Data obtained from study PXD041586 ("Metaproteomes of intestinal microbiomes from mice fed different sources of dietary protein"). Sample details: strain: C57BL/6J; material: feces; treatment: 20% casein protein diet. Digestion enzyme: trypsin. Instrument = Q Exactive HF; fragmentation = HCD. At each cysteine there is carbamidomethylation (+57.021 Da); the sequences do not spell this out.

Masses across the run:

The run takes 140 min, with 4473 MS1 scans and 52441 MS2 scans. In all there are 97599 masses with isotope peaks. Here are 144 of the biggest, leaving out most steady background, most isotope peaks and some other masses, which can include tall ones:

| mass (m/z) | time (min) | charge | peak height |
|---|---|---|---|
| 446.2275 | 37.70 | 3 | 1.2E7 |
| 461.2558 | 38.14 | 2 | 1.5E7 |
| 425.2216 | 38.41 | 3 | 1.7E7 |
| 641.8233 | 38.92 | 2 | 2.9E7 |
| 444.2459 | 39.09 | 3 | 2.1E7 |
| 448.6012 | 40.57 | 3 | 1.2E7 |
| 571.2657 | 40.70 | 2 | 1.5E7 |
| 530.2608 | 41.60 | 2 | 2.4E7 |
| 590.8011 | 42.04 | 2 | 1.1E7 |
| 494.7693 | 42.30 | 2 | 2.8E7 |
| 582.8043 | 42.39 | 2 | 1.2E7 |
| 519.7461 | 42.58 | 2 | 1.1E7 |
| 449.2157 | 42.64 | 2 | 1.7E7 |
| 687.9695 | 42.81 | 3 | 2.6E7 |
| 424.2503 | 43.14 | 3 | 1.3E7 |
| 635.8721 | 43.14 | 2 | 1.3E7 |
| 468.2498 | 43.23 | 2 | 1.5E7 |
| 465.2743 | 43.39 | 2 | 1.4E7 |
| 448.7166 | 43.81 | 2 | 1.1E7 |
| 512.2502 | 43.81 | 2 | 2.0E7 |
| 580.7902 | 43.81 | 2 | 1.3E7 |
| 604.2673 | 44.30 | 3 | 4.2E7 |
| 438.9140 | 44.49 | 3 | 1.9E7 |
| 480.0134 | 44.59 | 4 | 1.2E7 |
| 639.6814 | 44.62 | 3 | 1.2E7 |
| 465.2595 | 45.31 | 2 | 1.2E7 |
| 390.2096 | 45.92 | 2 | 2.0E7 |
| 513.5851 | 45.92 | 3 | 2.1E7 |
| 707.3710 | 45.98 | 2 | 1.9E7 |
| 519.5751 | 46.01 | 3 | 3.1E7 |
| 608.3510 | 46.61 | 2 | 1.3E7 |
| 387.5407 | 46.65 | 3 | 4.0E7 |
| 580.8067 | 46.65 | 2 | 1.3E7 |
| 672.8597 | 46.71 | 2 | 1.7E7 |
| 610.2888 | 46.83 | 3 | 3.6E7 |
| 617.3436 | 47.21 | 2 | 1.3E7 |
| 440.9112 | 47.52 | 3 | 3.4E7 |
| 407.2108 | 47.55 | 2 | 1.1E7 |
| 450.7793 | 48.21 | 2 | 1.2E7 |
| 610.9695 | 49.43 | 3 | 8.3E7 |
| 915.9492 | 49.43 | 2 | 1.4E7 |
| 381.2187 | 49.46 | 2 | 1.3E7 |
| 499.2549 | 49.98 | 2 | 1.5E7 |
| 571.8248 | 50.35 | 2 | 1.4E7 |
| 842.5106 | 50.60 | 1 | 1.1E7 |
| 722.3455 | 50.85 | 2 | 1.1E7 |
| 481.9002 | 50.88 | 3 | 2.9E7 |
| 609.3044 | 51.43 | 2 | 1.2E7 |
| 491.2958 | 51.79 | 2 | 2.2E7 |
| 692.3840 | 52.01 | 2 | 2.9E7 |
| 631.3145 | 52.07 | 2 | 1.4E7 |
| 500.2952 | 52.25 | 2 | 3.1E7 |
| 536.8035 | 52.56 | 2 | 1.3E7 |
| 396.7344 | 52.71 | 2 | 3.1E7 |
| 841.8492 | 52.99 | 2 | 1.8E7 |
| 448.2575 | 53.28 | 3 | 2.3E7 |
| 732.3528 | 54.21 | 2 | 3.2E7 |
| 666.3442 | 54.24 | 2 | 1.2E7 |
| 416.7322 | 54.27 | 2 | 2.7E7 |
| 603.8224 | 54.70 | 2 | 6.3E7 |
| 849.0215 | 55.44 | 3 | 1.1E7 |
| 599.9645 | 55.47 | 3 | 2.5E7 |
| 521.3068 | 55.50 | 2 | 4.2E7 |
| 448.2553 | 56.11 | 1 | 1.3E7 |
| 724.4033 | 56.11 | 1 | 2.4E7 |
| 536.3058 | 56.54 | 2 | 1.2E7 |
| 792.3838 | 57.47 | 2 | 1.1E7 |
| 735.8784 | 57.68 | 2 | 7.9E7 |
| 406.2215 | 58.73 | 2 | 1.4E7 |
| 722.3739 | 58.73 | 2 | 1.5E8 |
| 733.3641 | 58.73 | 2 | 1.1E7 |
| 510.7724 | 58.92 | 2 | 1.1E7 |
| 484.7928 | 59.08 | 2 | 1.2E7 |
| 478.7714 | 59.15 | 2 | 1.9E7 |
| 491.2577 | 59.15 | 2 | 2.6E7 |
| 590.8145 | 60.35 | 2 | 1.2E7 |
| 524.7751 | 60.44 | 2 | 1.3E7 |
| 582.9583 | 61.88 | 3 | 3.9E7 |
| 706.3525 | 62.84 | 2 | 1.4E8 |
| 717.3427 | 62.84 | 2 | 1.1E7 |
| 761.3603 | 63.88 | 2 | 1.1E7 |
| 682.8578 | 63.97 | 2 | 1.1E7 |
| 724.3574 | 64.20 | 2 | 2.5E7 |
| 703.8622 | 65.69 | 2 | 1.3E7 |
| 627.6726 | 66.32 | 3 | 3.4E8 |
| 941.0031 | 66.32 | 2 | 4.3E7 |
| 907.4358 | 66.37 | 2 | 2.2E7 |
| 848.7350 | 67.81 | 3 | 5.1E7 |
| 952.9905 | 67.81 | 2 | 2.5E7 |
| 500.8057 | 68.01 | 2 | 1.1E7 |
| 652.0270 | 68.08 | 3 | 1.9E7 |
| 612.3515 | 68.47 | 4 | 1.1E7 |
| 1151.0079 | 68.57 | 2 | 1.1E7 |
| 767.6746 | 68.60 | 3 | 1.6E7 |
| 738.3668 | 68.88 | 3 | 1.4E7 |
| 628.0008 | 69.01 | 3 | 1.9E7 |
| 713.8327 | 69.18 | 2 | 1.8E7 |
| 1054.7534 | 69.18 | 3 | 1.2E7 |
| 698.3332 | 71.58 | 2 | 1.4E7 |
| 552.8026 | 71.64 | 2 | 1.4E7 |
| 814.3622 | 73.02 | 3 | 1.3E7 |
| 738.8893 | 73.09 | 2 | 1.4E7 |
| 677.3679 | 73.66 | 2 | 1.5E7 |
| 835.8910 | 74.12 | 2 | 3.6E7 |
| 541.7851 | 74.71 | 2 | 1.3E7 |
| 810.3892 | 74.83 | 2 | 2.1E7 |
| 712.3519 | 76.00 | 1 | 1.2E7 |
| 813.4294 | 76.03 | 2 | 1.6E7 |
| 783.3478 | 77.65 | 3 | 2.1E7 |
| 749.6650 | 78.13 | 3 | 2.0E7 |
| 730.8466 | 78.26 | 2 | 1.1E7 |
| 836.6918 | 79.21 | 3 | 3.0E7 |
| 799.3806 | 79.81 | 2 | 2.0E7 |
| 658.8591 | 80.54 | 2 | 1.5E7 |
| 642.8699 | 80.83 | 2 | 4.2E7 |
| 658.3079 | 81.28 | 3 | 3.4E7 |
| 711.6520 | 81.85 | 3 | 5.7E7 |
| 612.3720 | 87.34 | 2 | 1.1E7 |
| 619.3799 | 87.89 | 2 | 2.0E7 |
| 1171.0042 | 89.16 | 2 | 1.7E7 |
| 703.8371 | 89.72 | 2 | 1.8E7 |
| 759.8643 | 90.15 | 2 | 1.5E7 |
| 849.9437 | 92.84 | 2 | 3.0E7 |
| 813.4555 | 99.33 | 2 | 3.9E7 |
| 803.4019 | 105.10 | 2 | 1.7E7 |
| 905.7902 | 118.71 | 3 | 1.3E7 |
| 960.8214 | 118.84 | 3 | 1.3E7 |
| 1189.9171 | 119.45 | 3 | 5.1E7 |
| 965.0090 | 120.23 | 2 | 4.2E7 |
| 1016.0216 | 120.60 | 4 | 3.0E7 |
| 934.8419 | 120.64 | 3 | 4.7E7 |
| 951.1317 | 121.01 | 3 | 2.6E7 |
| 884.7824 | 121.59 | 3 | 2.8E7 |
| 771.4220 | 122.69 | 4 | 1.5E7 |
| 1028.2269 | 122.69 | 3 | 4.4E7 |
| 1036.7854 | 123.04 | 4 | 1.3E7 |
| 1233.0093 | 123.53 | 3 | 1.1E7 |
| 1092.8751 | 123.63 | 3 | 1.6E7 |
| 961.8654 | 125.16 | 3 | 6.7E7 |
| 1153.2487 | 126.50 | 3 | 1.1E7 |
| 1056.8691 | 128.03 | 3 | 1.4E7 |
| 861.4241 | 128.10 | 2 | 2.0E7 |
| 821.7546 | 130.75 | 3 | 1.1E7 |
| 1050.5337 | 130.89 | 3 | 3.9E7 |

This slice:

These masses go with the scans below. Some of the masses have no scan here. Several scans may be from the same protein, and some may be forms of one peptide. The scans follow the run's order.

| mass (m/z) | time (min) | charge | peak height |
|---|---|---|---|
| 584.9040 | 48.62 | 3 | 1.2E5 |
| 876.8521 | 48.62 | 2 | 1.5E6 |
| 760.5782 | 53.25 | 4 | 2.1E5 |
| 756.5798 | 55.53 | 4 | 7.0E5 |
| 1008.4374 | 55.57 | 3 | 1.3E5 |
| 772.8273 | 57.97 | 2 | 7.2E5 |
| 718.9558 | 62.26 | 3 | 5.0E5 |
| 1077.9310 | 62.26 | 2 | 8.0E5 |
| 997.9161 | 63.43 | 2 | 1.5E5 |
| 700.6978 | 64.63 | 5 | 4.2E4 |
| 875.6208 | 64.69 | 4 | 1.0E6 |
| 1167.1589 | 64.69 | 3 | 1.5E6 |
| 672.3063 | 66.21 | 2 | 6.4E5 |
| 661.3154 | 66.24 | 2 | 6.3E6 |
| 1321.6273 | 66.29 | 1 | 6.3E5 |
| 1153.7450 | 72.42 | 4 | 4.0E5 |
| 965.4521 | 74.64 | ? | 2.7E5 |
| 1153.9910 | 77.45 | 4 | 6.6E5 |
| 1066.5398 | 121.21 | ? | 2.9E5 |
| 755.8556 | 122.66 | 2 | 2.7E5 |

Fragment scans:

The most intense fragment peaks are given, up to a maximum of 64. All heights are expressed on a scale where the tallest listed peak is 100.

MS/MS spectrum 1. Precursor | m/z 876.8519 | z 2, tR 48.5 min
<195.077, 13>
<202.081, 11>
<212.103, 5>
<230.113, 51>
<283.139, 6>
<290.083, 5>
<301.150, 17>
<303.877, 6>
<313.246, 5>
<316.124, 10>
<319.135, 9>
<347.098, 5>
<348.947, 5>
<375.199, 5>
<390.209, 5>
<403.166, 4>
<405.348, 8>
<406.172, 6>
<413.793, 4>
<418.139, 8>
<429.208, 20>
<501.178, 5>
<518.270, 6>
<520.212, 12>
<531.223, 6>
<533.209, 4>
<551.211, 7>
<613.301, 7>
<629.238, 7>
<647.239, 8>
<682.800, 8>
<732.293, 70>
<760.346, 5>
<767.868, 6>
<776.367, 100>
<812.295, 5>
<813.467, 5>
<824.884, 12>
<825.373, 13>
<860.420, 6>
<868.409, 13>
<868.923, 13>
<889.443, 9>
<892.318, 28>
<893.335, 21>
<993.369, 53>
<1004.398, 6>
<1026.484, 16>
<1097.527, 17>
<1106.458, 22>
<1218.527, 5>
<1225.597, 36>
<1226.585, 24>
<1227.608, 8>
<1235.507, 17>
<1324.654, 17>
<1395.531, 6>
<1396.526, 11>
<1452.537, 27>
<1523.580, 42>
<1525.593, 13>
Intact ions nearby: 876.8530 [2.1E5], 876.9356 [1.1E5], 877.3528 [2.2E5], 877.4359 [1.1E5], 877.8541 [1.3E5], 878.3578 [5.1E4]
Assigned peaks:
m/z 319.135: y2 +HY
m/z 406.172: y3 +S
m/z 520.212: y4 +N
m/z 732.293: y6 +PD
m/z 892.318: y7 +C
m/z 993.369: y8 +T
m/z 1106.458: y9 +I
m/z 1235.507: y10 +E
m/z 1395.531: y11 +C
m/z 1452.537: y12 +G
m/z 1523.580: y13 +A
m/z 230.113: b2 +TQ
m/z 301.150: b3 +A
m/z 647.239: b6 +GCE
m/z 212.103: b2-H2O
m/z 283.139: b3-H2O
m/z 501.178: b5-NH3
m/z 629.238: b6-H2O
m/z 1004.398: b9-NH3
m/z 202.081: int. NS
m/z 347.098: int. GCE
m/z 403.166: int. CEI
m/z 418.139: int. AGCE
m/z 1396.526: y11 iso1
Peptide call: TQAGCEITCPDNSHY (confidence 99%)
Source protein: Mucin-2 (Fcgbp, E9Q9C6, Mus musculus)

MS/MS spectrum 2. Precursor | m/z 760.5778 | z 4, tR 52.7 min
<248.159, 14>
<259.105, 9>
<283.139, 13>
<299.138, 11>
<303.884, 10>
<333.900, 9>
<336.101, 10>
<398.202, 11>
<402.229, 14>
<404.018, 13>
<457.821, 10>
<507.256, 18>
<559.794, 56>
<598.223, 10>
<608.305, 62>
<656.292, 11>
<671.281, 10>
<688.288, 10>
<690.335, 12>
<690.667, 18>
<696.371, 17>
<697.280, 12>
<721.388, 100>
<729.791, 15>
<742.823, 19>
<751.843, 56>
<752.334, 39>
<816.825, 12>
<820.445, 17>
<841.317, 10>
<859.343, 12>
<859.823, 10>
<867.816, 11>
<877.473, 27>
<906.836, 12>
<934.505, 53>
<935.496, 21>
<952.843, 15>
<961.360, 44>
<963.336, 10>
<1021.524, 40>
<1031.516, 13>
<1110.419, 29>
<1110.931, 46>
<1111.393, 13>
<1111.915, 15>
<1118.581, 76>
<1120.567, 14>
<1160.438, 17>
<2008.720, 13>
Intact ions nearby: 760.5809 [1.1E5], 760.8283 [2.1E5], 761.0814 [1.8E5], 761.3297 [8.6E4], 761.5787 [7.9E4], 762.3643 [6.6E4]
Assigned peaks:
m/z 248.159: y2 +TK
m/z 507.256: y4 +CV
m/z 608.305: y5 +T
m/z 721.388: y6 +L
m/z 820.445: y7 +V
m/z 877.473: y8 +G
m/z 934.505: y9 +G
m/z 1021.524: y10 +S
m/z 1118.581: y11 +P
m/z 559.794: y11^2+
m/z 336.101: b3 +GMM[Oxidation]
m/z 816.825: b14^2+
m/z 598.223: b15^3+ +C
m/z 961.360: b16^2+ +E
m/z 1110.419: b20^2+
m/z 952.843: b16-NH3^2+
m/z 283.139: int. PGQ
m/z 398.202: int. PSGGV
m/z 671.281: int. PGQVCE
Peptide call: GMM[Oxidation]CQDHSCKPGQVCEPSGGVLTCVTK (confidence 50%) / GM[Oxidation]MCQDHSCKPGQVCEPSGGVLTCVTK (confidence 40%)
The site of the modification is ambiguous.
Source protein: Mucin-2 (Fcgbp, E9Q9C6, Mus musculus)

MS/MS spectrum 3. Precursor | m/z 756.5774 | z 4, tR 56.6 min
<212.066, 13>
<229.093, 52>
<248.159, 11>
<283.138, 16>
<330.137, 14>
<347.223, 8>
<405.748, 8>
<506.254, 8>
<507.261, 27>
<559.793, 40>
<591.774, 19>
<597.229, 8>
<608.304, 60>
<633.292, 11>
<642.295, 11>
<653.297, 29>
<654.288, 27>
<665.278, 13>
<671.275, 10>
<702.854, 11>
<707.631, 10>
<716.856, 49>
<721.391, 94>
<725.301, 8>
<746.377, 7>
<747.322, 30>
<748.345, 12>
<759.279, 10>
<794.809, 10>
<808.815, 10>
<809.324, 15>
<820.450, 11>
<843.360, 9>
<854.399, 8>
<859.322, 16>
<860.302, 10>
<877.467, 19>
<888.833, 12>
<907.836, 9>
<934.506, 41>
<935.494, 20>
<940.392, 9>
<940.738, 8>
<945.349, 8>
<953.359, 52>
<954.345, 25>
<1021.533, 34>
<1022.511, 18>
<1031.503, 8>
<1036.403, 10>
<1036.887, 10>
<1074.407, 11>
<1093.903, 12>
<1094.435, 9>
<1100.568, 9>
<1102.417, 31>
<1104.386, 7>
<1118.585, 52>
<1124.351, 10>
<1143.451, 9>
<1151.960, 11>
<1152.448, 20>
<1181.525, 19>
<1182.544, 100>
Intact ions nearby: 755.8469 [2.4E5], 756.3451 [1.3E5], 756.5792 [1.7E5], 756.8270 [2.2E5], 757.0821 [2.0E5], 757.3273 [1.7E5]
Assigned peaks:
m/z 248.159: y2 +TK
m/z 347.223: y3 +V
m/z 507.261: y4 +C
m/z 608.304: y5 +T
m/z 721.391: y6 +L
m/z 820.450: y7 +V
m/z 877.467: y8 +G
m/z 934.506: y9 +G
m/z 1021.533: y10 +S
m/z 1118.585: y11 +P
m/z 559.793: y11^2+
m/z 759.279: b13^2+
m/z 808.815: b14^2+ +V
m/z 888.833: b15^2+ +C
m/z 953.359: b16^2+ +E
m/z 1102.417: b20^2+
m/z 1151.960: b21^2+ +V
m/z 1100.568: y11-H2O
m/z 1036.403: b18-H2O^2+
m/z 1036.887: b18-NH3^2+
m/z 1093.903: b20-NH3^2+
m/z 1143.451: b21-NH3^2+
m/z 283.138: int. PGQ
m/z 671.275: int. PGQVCE
Peptide call: GMMCQDHSCKPGQVCEPSGGVLTCVTK (confidence 99%)
Source protein: Mucin-2 (Fcgbp, E9Q9C6, Mus musculus)

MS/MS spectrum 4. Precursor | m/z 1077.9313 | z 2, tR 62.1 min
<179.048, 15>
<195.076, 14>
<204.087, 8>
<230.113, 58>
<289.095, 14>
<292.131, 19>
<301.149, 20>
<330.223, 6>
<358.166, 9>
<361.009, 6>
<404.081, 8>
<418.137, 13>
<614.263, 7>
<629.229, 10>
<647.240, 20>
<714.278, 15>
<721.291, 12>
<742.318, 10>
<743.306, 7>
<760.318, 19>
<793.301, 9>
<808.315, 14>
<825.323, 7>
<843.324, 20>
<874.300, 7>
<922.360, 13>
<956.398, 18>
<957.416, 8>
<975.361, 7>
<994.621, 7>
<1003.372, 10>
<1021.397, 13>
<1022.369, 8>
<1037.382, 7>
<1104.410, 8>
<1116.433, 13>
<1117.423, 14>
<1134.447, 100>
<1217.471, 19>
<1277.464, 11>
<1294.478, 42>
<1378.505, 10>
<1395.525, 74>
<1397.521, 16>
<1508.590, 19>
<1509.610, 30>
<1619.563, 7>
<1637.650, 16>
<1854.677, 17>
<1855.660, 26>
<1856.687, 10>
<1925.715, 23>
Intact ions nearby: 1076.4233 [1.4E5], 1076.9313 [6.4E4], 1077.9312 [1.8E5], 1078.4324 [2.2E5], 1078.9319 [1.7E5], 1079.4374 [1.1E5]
Compared with scan 1, the neutral mass is about 402.16 Da heavier. Recurring here: scan 1's b2, b3 and b6. Moved by the same mass: scan 1's y2 to 721.291 (y5 here), y3 to 808.315 (y6 here), y4 to 922.360 (y7 here), y6 to 1134.447 (y9 here), y7 to 1294.478 (y10 here).
Assigned peaks:
m/z 179.048: y1 +C
m/z 292.131: y2 +L
m/z 721.291: y5 +HYE
m/z 808.315: y6 +S
m/z 922.360: y7 +N
m/z 1037.382: y8 +D
m/z 1134.447: y9 +P
m/z 1294.478: y10 +C
m/z 1395.525: y11 +T
m/z 1508.590: y12 +I
m/z 1637.650: y13 +E
m/z 1854.677: y15 +GC
m/z 1925.715: y16 +A
m/z 230.113: b2 +TQ
m/z 301.149: b3 +A
m/z 358.166: b4 +G
m/z 647.240: b6 +CE
m/z 760.318: b7 +I
m/z 1021.397: b9 +TC
m/z 1116.433: y9-H2O
m/z 1117.423: y9-NH3
m/z 1277.464: y10-NH3
m/z 1378.505: y11-NH3
m/z 629.229: b6-H2O
m/z 742.318: b7-H2O
m/z 743.306: b7-NH3
m/z 1003.372: b9-H2O
m/z 289.095: int. AGC
m/z 418.137: int. AGCE
m/z 714.278: int. PDNSHY
Peptide call: TQAGCEITCPDNSHYELC (confidence 99%)
Source protein: Mucin-2 (Fcgbp, E9Q9C6, Mus musculus)

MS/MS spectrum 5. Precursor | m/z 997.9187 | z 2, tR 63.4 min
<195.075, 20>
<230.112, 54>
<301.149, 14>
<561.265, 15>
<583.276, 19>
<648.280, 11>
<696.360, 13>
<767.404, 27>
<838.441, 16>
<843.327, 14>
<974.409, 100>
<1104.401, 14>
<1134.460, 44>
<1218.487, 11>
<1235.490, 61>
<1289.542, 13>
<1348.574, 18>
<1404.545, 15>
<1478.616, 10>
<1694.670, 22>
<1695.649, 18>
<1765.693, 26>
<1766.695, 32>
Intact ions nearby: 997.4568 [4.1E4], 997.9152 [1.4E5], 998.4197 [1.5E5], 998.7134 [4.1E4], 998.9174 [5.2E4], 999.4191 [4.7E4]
Against scan 4, this peptide measures about 160.03 Da lighter. The peaks in common include that scan's b2 and b3. Shifted by that mass: scan 4's y5 to 561.265 (y4 here), y9 to 974.409 (y8 here), y11 to 1235.490 (y10 here), y12 to 1348.574 (y11 here), y15 to 1694.670 (y14 here).
Assigned peaks:
m/z 561.265: y4
m/z 974.409: y8
m/z 1235.490: y10 +TC
m/z 1348.574: y11 +I
m/z 1694.670: y14 +GCE
m/z 1765.693: y15 +A
m/z 230.112: b2 +TQ
m/z 301.149: b3 +A
m/z 1766.695: y15 iso1
Peptide call: TQAGCEITCPDNSHYEL (confidence 90%)
Source protein: Mucin-2 (Fcgbp, E9Q9C6, Mus musculus)

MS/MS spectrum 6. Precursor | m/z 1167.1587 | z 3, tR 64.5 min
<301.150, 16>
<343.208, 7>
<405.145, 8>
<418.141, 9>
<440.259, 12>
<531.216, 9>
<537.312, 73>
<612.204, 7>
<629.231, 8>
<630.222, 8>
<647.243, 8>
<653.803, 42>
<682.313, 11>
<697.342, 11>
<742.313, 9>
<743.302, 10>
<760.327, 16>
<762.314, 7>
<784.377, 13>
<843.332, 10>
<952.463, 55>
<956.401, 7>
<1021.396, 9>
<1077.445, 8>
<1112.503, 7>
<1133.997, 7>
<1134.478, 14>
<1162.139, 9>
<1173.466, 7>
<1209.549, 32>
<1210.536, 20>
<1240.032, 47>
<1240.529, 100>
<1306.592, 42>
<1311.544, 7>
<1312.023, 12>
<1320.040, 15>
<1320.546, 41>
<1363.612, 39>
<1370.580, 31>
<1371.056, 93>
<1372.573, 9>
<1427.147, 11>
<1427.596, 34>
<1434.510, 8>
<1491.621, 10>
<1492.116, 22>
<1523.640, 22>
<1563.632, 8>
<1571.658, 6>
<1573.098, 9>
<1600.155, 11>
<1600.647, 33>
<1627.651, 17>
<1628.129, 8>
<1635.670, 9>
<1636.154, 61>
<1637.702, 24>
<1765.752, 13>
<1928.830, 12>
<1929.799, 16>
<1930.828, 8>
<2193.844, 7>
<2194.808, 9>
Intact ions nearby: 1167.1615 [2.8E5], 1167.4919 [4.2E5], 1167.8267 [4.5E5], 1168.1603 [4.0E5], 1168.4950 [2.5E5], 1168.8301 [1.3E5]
Compared with scan 4, this peptide measures about 1344.61 Da heavier. Recurring here: scan 4's b3, b6, b7 and b9. Shifted by that mass: scan 4's y1 to 1523.640 (y14 here).
Assigned peaks:
m/z 343.208: y3 +PAR
m/z 440.259: y4 +P
m/z 537.312: y5 +P
m/z 697.342: y6 +C
m/z 784.377: y7 +S
m/z 952.463: y9 +PA
m/z 1112.503: y10 +C
m/z 1209.549: y11 +P
m/z 1306.592: y12 +P
m/z 653.803: y12^2+
m/z 1363.612: y13 +G
m/z 682.313: y13^2+
m/z 1523.640: y14 +C
m/z 1765.752: y16 +EL
m/z 1928.830: y17 +Y
m/z 1133.997: y20^2+ +NSH
m/z 1240.032: y22^2+ +PD
m/z 1320.040: y23^2+ +C
m/z 1370.580: y24^2+ +T
m/z 1491.621: y26^2+ +EI
m/z 1571.658: y27^2+ +C
m/z 1600.155: y28^2+ +G
m/z 1635.670: y29^2+ +A
m/z 301.150: b3 +TQA
m/z 647.243: b6 +GCE
m/z 760.327: b7 +I
m/z 1021.396: b9 +TC
m/z 2193.844: b19
m/z 1627.651: b29^2+
m/z 956.401: y17-NH3^2+
m/z 1311.544: y23-NH3^2+
m/z 629.231: b6-H2O
m/z 630.222: b6-NH3
m/z 742.313: b7-H2O
m/z 743.302: b7-NH3
m/z 418.141: int. AGCE
m/z 1240.529: y22^2+ iso1
m/z 1320.546: y23^2+ iso1
m/z 1492.116: y26^2+ iso1
m/z 1600.647: y28^2+ iso1
Peptide call: TQAGCEITCPDNSHYELCGPPCPASCPPPAR (confidence 99%)
Source protein: Mucin-2 (Fcgbp, E9Q9C6, Mus musculus)

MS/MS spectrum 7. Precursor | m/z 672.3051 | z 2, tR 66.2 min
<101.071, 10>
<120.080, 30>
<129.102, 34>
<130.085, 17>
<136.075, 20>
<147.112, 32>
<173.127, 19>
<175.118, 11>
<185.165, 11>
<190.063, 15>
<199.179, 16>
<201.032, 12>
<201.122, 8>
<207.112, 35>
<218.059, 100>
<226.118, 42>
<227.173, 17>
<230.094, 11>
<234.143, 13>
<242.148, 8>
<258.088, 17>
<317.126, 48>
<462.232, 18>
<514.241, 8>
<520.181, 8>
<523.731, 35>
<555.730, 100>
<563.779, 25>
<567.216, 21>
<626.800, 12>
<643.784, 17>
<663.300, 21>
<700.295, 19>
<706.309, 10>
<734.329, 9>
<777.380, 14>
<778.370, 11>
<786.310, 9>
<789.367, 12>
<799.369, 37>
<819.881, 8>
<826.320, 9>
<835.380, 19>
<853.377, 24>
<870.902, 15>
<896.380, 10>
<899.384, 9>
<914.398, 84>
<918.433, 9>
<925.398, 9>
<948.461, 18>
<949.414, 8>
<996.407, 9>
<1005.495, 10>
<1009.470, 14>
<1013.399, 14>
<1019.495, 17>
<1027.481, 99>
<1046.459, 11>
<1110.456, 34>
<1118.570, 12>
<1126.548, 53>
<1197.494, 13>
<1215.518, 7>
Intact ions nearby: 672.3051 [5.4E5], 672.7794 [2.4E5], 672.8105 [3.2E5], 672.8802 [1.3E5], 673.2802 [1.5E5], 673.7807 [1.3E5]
Assigned peaks:
m/z 147.112: y1 +K
m/z 234.143: y2 +S
m/z 777.380: y8
m/z 914.398: y9 +D[Cation:Na]
m/z 1027.481: y10 +L
m/z 514.241: y10^2+
m/z 1126.548: y11 +V
m/z 563.779: y11^2+
m/z 643.784: y12^2+ +C
m/z 218.059: b2 +GC
m/z 317.126: b3 +V
m/z 567.216: b5 +LD[Cation:Na]
m/z 826.320: b7 +VC
m/z 996.407: b9 +LG
m/z 1110.456: b11 +GG
m/z 1197.494: b12 +S
m/z 129.102: y1-H2O
m/z 130.085: y1-NH3
m/z 896.380: y9-H2O
m/z 1009.470: y10-H2O
m/z 190.063: a2
m/z 663.300: precursor-H2O^2+
Peptide call: GCVLDVCLGGGSK with a sodium ion in place of a proton (+21.982 Da); the site is not settled (confidence 90%)
Source protein: Mucin-2 (Fcgbp, E9Q9C6, Mus musculus)

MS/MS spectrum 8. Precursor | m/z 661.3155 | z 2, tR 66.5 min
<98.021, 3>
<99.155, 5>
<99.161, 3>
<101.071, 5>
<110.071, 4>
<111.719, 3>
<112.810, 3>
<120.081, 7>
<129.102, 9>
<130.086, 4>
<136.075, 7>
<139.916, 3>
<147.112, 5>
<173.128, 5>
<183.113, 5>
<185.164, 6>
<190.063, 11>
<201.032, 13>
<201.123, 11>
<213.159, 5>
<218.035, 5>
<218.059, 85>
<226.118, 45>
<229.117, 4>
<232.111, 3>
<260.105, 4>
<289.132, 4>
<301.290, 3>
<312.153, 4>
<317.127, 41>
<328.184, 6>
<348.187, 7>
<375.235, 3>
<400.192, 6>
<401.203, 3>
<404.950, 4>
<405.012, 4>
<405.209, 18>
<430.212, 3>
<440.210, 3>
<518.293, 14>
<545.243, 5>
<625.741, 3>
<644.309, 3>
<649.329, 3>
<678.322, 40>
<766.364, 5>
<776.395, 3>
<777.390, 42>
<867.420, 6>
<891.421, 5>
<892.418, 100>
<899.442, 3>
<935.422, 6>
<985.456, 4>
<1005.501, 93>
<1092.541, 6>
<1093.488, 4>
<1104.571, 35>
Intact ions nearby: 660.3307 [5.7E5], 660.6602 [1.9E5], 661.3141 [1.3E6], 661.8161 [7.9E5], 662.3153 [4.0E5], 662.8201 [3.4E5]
Against scan 7, the neutral mass is about 21.98 Da lighter. Recurring here: scan 7's b2, b3, y1 and y8. Shifted by that mass: scan 7's b5 to 545.243, y9 to 892.418, y10 to 1005.501, y11 to 1104.571.
Assigned peaks:
m/z 147.112: y1 +K
m/z 348.187: y4 +GGS
m/z 405.209: y5 +G
m/z 518.293: y6 +L
m/z 678.322: y7 +C
m/z 777.390: y8 +V
m/z 892.418: y9 +D
m/z 1005.501: y10 +L
m/z 1104.571: y11 +V
m/z 218.059: b2 +GC
m/z 317.127: b3 +V
m/z 430.212: b4 +L
m/z 545.243: b5 +D
m/z 644.309: b6 +V
m/z 129.102: y1-H2O
m/z 130.086: y1-NH3
m/z 190.063: a2
m/z 289.132: a3
m/z 185.164: int. VL-CO
m/z 201.123: int. LD-CO
m/z 213.159: int. VL
m/z 229.117: int. LD
m/z 232.111: int. CV-CO
m/z 260.105: int. CV
m/z 328.184: int. VLD
Peptide call: GCVLDVCLGGGSK (confidence 99%)
Source protein: Mucin-2 (Fcgbp, E9Q9C6, Mus musculus)

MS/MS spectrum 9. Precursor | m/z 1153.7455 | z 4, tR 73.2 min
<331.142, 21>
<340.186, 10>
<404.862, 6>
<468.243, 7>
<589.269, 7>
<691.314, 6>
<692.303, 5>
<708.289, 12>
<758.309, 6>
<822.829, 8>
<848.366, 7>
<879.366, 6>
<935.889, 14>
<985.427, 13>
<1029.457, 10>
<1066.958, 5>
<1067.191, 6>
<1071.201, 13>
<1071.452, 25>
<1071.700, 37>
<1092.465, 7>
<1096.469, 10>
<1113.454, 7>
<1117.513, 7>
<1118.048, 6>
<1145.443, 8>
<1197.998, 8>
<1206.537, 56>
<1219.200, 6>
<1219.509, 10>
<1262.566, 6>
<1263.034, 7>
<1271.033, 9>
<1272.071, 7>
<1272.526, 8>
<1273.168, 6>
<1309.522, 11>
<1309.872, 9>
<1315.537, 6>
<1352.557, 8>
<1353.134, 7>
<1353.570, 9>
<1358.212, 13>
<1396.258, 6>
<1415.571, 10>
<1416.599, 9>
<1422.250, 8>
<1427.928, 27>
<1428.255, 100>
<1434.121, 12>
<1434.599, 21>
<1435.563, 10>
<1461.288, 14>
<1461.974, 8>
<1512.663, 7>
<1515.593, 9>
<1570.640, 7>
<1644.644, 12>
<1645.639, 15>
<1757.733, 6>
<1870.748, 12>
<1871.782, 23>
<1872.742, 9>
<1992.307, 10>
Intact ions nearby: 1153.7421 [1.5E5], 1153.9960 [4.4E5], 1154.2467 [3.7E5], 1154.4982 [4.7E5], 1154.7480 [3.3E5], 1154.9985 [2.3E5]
Assigned peaks:
m/z 589.269: y5
m/z 848.366: y7 +CV
m/z 985.427: y8 +H
m/z 1515.593: y12
m/z 758.309: y12^2+
m/z 1644.644: y13 +E
m/z 822.829: y13^2+
m/z 1757.733: y14 +I
m/z 879.366: y14^2+
m/z 1206.537: y20^2+
m/z 1271.033: y21^2+ +E
m/z 1352.557: y22^2+ +Y
m/z 1434.121: y23^2+ +Y
m/z 1427.928: y35^3+
m/z 1071.201: y35^4+
m/z 331.142: b3 +ACV
m/z 1096.469: y9-NH3
m/z 1197.998: y20-NH3^2+
m/z 340.186: int. PIE
m/z 468.243: int. PIEQ
m/z 1071.452: y35^4+ iso1
m/z 1071.700: y35^4+ iso2
m/z 1428.255: y35^3+ iso1
m/z 1645.639: y13 iso1
Peptide call: ACVPIEQCGCYHNGVYYEPEESVLIENCQQHCVCQPGK (confidence 60%)
Source protein: Mucin-2 (Fcgbp, E9Q9C6, Mus musculus), if the peptide is right

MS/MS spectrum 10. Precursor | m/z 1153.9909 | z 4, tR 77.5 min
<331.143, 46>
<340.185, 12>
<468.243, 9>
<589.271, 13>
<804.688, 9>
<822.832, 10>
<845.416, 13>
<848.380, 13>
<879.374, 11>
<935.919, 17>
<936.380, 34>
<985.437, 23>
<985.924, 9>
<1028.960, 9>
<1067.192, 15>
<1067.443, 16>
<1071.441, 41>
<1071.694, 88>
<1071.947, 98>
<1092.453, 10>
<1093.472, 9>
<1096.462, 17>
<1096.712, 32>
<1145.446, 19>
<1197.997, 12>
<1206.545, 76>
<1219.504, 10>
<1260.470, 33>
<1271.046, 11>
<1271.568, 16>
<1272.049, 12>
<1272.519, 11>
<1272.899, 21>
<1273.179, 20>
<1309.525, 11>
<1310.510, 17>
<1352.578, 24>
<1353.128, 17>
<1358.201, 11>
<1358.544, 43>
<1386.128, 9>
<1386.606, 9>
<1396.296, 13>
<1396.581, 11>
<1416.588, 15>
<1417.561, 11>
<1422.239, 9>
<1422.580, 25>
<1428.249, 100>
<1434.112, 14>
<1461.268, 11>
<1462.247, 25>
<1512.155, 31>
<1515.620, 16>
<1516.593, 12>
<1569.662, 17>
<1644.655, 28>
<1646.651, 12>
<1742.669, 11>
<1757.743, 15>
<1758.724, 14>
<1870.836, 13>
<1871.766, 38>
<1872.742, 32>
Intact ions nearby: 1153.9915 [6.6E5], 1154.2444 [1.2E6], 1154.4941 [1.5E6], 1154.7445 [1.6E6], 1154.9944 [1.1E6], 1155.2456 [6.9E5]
Assigned peaks:
m/z 589.271: y5
m/z 848.380: y7 +CV
m/z 985.437: y8 +H
m/z 1515.620: y12
m/z 1644.655: y13 +E
m/z 822.832: y13^2+
m/z 1757.743: y14 +I
m/z 879.374: y14^2+
m/z 1870.836: y15 +L
m/z 935.919: y15^2+
m/z 1028.960: y17^2+ +SV
m/z 1093.472: y18^2+ +E
m/z 1206.545: y20^2+ +PE
m/z 804.688: y20^3+
m/z 1271.046: y21^2+ +E
m/z 1352.578: y22^2+ +Y
m/z 1434.112: y23^2+ +Y
m/z 1512.155: y25^2+ +GV
m/z 1569.662: y26^2+ +N[Deamidated]
m/z 1272.519: y31^3+
m/z 1358.201: y33^3+ +EQ
m/z 1428.249: y35^3+ +PI
m/z 1071.441: y35^4+
m/z 1461.268: y36^3+ +V
m/z 331.143: b3 +ACV
m/z 1096.462: y9-NH3
m/z 1197.997: y20-NH3^2+
m/z 1092.453: b18-H2O^2+
m/z 340.185: int. PIE
m/z 468.243: int. PIEQ
m/z 1071.694: y35^4+ iso1
m/z 1071.947: y35^4+ iso2
m/z 1358.544: y33^3+ iso1
Peptide call: ACVPIEQCGCYHN[Deamidated]GVYYEPEESVLIENCQQHCVCQPGK (confidence 85%) / ACVPIEQCGCYHNGVYYEPEESVLIENCQQHCVCQPGK picked at isotope +1 (confidence 5%)
A deamidated peptide is hard to tell from a heavier isotope of the unmodified one.
Source protein: Mucin-2 (Fcgbp, E9Q9C6, Mus musculus)

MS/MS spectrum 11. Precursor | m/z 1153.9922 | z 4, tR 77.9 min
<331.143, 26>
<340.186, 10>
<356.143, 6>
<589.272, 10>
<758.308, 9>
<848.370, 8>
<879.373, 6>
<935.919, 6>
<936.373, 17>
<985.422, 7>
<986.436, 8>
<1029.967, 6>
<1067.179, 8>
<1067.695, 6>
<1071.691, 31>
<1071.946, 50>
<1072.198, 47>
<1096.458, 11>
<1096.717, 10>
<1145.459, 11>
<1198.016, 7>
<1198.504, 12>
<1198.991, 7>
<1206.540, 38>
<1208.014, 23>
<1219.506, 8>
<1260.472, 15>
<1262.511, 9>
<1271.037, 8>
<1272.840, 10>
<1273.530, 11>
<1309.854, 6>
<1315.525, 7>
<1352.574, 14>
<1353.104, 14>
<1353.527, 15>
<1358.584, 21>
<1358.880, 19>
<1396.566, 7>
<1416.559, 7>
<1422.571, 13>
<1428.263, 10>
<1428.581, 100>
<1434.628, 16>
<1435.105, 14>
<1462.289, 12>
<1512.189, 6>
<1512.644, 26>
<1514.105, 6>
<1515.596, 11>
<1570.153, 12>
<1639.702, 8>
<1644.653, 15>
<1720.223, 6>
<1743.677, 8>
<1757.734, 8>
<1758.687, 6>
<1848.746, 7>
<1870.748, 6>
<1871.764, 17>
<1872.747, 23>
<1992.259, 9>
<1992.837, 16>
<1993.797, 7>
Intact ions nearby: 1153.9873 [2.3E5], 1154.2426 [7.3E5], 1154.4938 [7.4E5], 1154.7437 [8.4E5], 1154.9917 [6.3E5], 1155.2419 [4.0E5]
Same precursor as scan 10 and at about the same time. Shared peaks include scan 10's y13, y14, y14^2+, y15^2+, y20^2+, y21^2+, y22^2+ and y35^3+.
Assigned peaks:
m/z 589.272: y5
m/z 848.370: y7 +CV
m/z 985.422: y8 +H
m/z 1515.596: y12
m/z 758.308: y12^2+
m/z 1644.653: y13 +E
m/z 1757.734: y14 +I
m/z 879.373: y14^2+
m/z 935.919: y15^2+ +L
m/z 1206.540: y20^2+
m/z 1271.037: y21^2+ +E
m/z 1352.574: y22^2+ +Y
m/z 1512.189: y25^2+ +GVY
m/z 1428.263: y35^3+
m/z 331.143: b3 +ACV
m/z 1428.581: b24^2+
m/z 1096.458: y9-NH3
m/z 1198.016: y20-NH3^2+
m/z 340.186: int. PIE
m/z 356.143: int. EPE
Peptide call: ACVPIEQCGCYHN[Deamidated]GVYYEPEESVLIENCQQHCVCQPGK (confidence 75%) / ACVPIEQCGCYHNGVYYEPEESVLIENCQQHCVCQPGK picked at isotope +1 (confidence 5%)
Source protein: Mucin-2 (Fcgbp, E9Q9C6, Mus musculus)

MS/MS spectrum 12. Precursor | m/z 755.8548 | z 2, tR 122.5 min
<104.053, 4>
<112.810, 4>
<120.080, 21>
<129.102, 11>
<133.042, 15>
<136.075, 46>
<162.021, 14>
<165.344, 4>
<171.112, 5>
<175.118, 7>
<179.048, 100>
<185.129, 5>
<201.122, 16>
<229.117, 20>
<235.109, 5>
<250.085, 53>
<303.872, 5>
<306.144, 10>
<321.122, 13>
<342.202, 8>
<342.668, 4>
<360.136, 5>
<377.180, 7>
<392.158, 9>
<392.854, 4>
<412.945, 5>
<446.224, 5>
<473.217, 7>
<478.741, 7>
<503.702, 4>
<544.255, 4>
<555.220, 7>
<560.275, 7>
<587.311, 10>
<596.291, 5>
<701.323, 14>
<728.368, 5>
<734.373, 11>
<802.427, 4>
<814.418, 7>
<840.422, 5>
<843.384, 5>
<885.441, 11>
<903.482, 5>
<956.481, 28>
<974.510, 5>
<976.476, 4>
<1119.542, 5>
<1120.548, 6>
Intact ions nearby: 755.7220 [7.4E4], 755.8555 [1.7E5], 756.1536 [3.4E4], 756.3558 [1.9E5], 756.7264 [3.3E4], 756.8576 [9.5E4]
Assigned peaks:
m/z 179.048: y1 +C
m/z 250.085: y2 +A
m/z 321.122: y3 +A
m/z 392.158: y4 +A
m/z 555.220: y5 +Y
m/z 229.117: b2 +DI
m/z 342.202: b3 +L
m/z 701.323: b6 +CQA
m/z 814.418: b7 +L
m/z 885.441: b8 +A
m/z 956.481: b9 +A
m/z 1119.542: b10 +Y
m/z 201.122: a2
m/z 185.129: int. AL
m/z 235.109: int. AY
m/z 306.144: int. AAY
m/z 377.180: int. AAYA
m/z 473.217: int. LCQA
m/z 133.042: imm C(cam)
m/z 136.075: imm Y
m/z 1120.548: b10 iso1
Peptide call: DILCQALAAYAAAC (confidence 99%)
Source protein: Mucin-2 (Fcgbp, E9Q9C6, Mus musculus)

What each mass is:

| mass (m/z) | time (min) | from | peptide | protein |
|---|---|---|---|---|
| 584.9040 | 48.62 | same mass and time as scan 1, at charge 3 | TQAGCEITCPDNSHY | Fcgbp |
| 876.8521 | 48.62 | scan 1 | TQAGCEITCPDNSHY | Fcgbp |
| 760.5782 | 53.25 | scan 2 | GMM[Oxidation]CQDHSCKPGQVCEPSGGVLTCVTK (site uncertain) | Fcgbp |
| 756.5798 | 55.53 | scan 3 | GMMCQDHSCKPGQVCEPSGGVLTCVTK | Fcgbp |
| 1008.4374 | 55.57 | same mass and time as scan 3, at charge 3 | GMMCQDHSCKPGQVCEPSGGVLTCVTK | Fcgbp |
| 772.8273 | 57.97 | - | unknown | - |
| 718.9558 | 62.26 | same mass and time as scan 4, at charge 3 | TQAGCEITCPDNSHYELC | Fcgbp |
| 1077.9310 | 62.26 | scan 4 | TQAGCEITCPDNSHYELC | Fcgbp |
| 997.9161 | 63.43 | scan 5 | TQAGCEITCPDNSHYEL | Fcgbp |
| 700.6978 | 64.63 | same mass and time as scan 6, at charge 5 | TQAGCEITCPDNSHYELCGPPCPASCPPPAR | Fcgbp |
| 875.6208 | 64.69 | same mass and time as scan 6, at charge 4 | TQAGCEITCPDNSHYELCGPPCPASCPPPAR | Fcgbp |
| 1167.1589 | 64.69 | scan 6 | TQAGCEITCPDNSHYELCGPPCPASCPPPAR | Fcgbp |
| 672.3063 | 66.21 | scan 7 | GCVLDVCLGGGSK plus a sodium ion in place of a proton (+21.982 Da), site not determined | Fcgbp |
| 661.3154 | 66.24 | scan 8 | GCVLDVCLGGGSK | Fcgbp |
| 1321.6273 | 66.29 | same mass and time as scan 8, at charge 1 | GCVLDVCLGGGSK | Fcgbp |
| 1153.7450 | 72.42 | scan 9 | ACVPIEQCGCYHNGVYYEPEESVLIENCQQHCVCQPGK (uncertain) | Fcgbp, if the peptide is right |
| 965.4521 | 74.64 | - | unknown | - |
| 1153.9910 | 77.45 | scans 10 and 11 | ACVPIEQCGCYHN[Deamidated]GVYYEPEESVLIENCQQHCVCQPGK | Fcgbp |
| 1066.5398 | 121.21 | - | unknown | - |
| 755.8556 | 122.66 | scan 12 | DILCQALAAYAAAC | Fcgbp |

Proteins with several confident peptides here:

- Scans 1, 2, 3, 4, 5, 6, 7, 8, 10, 11 and 12: 8 peptides of Mucin-2 (Fcgbp, E9Q9C6, Mus musculus). These scans cover residues 1158-1222, 1484-1510 and 1522-1552 of its 2583 residues. Scan 9 may belong here too.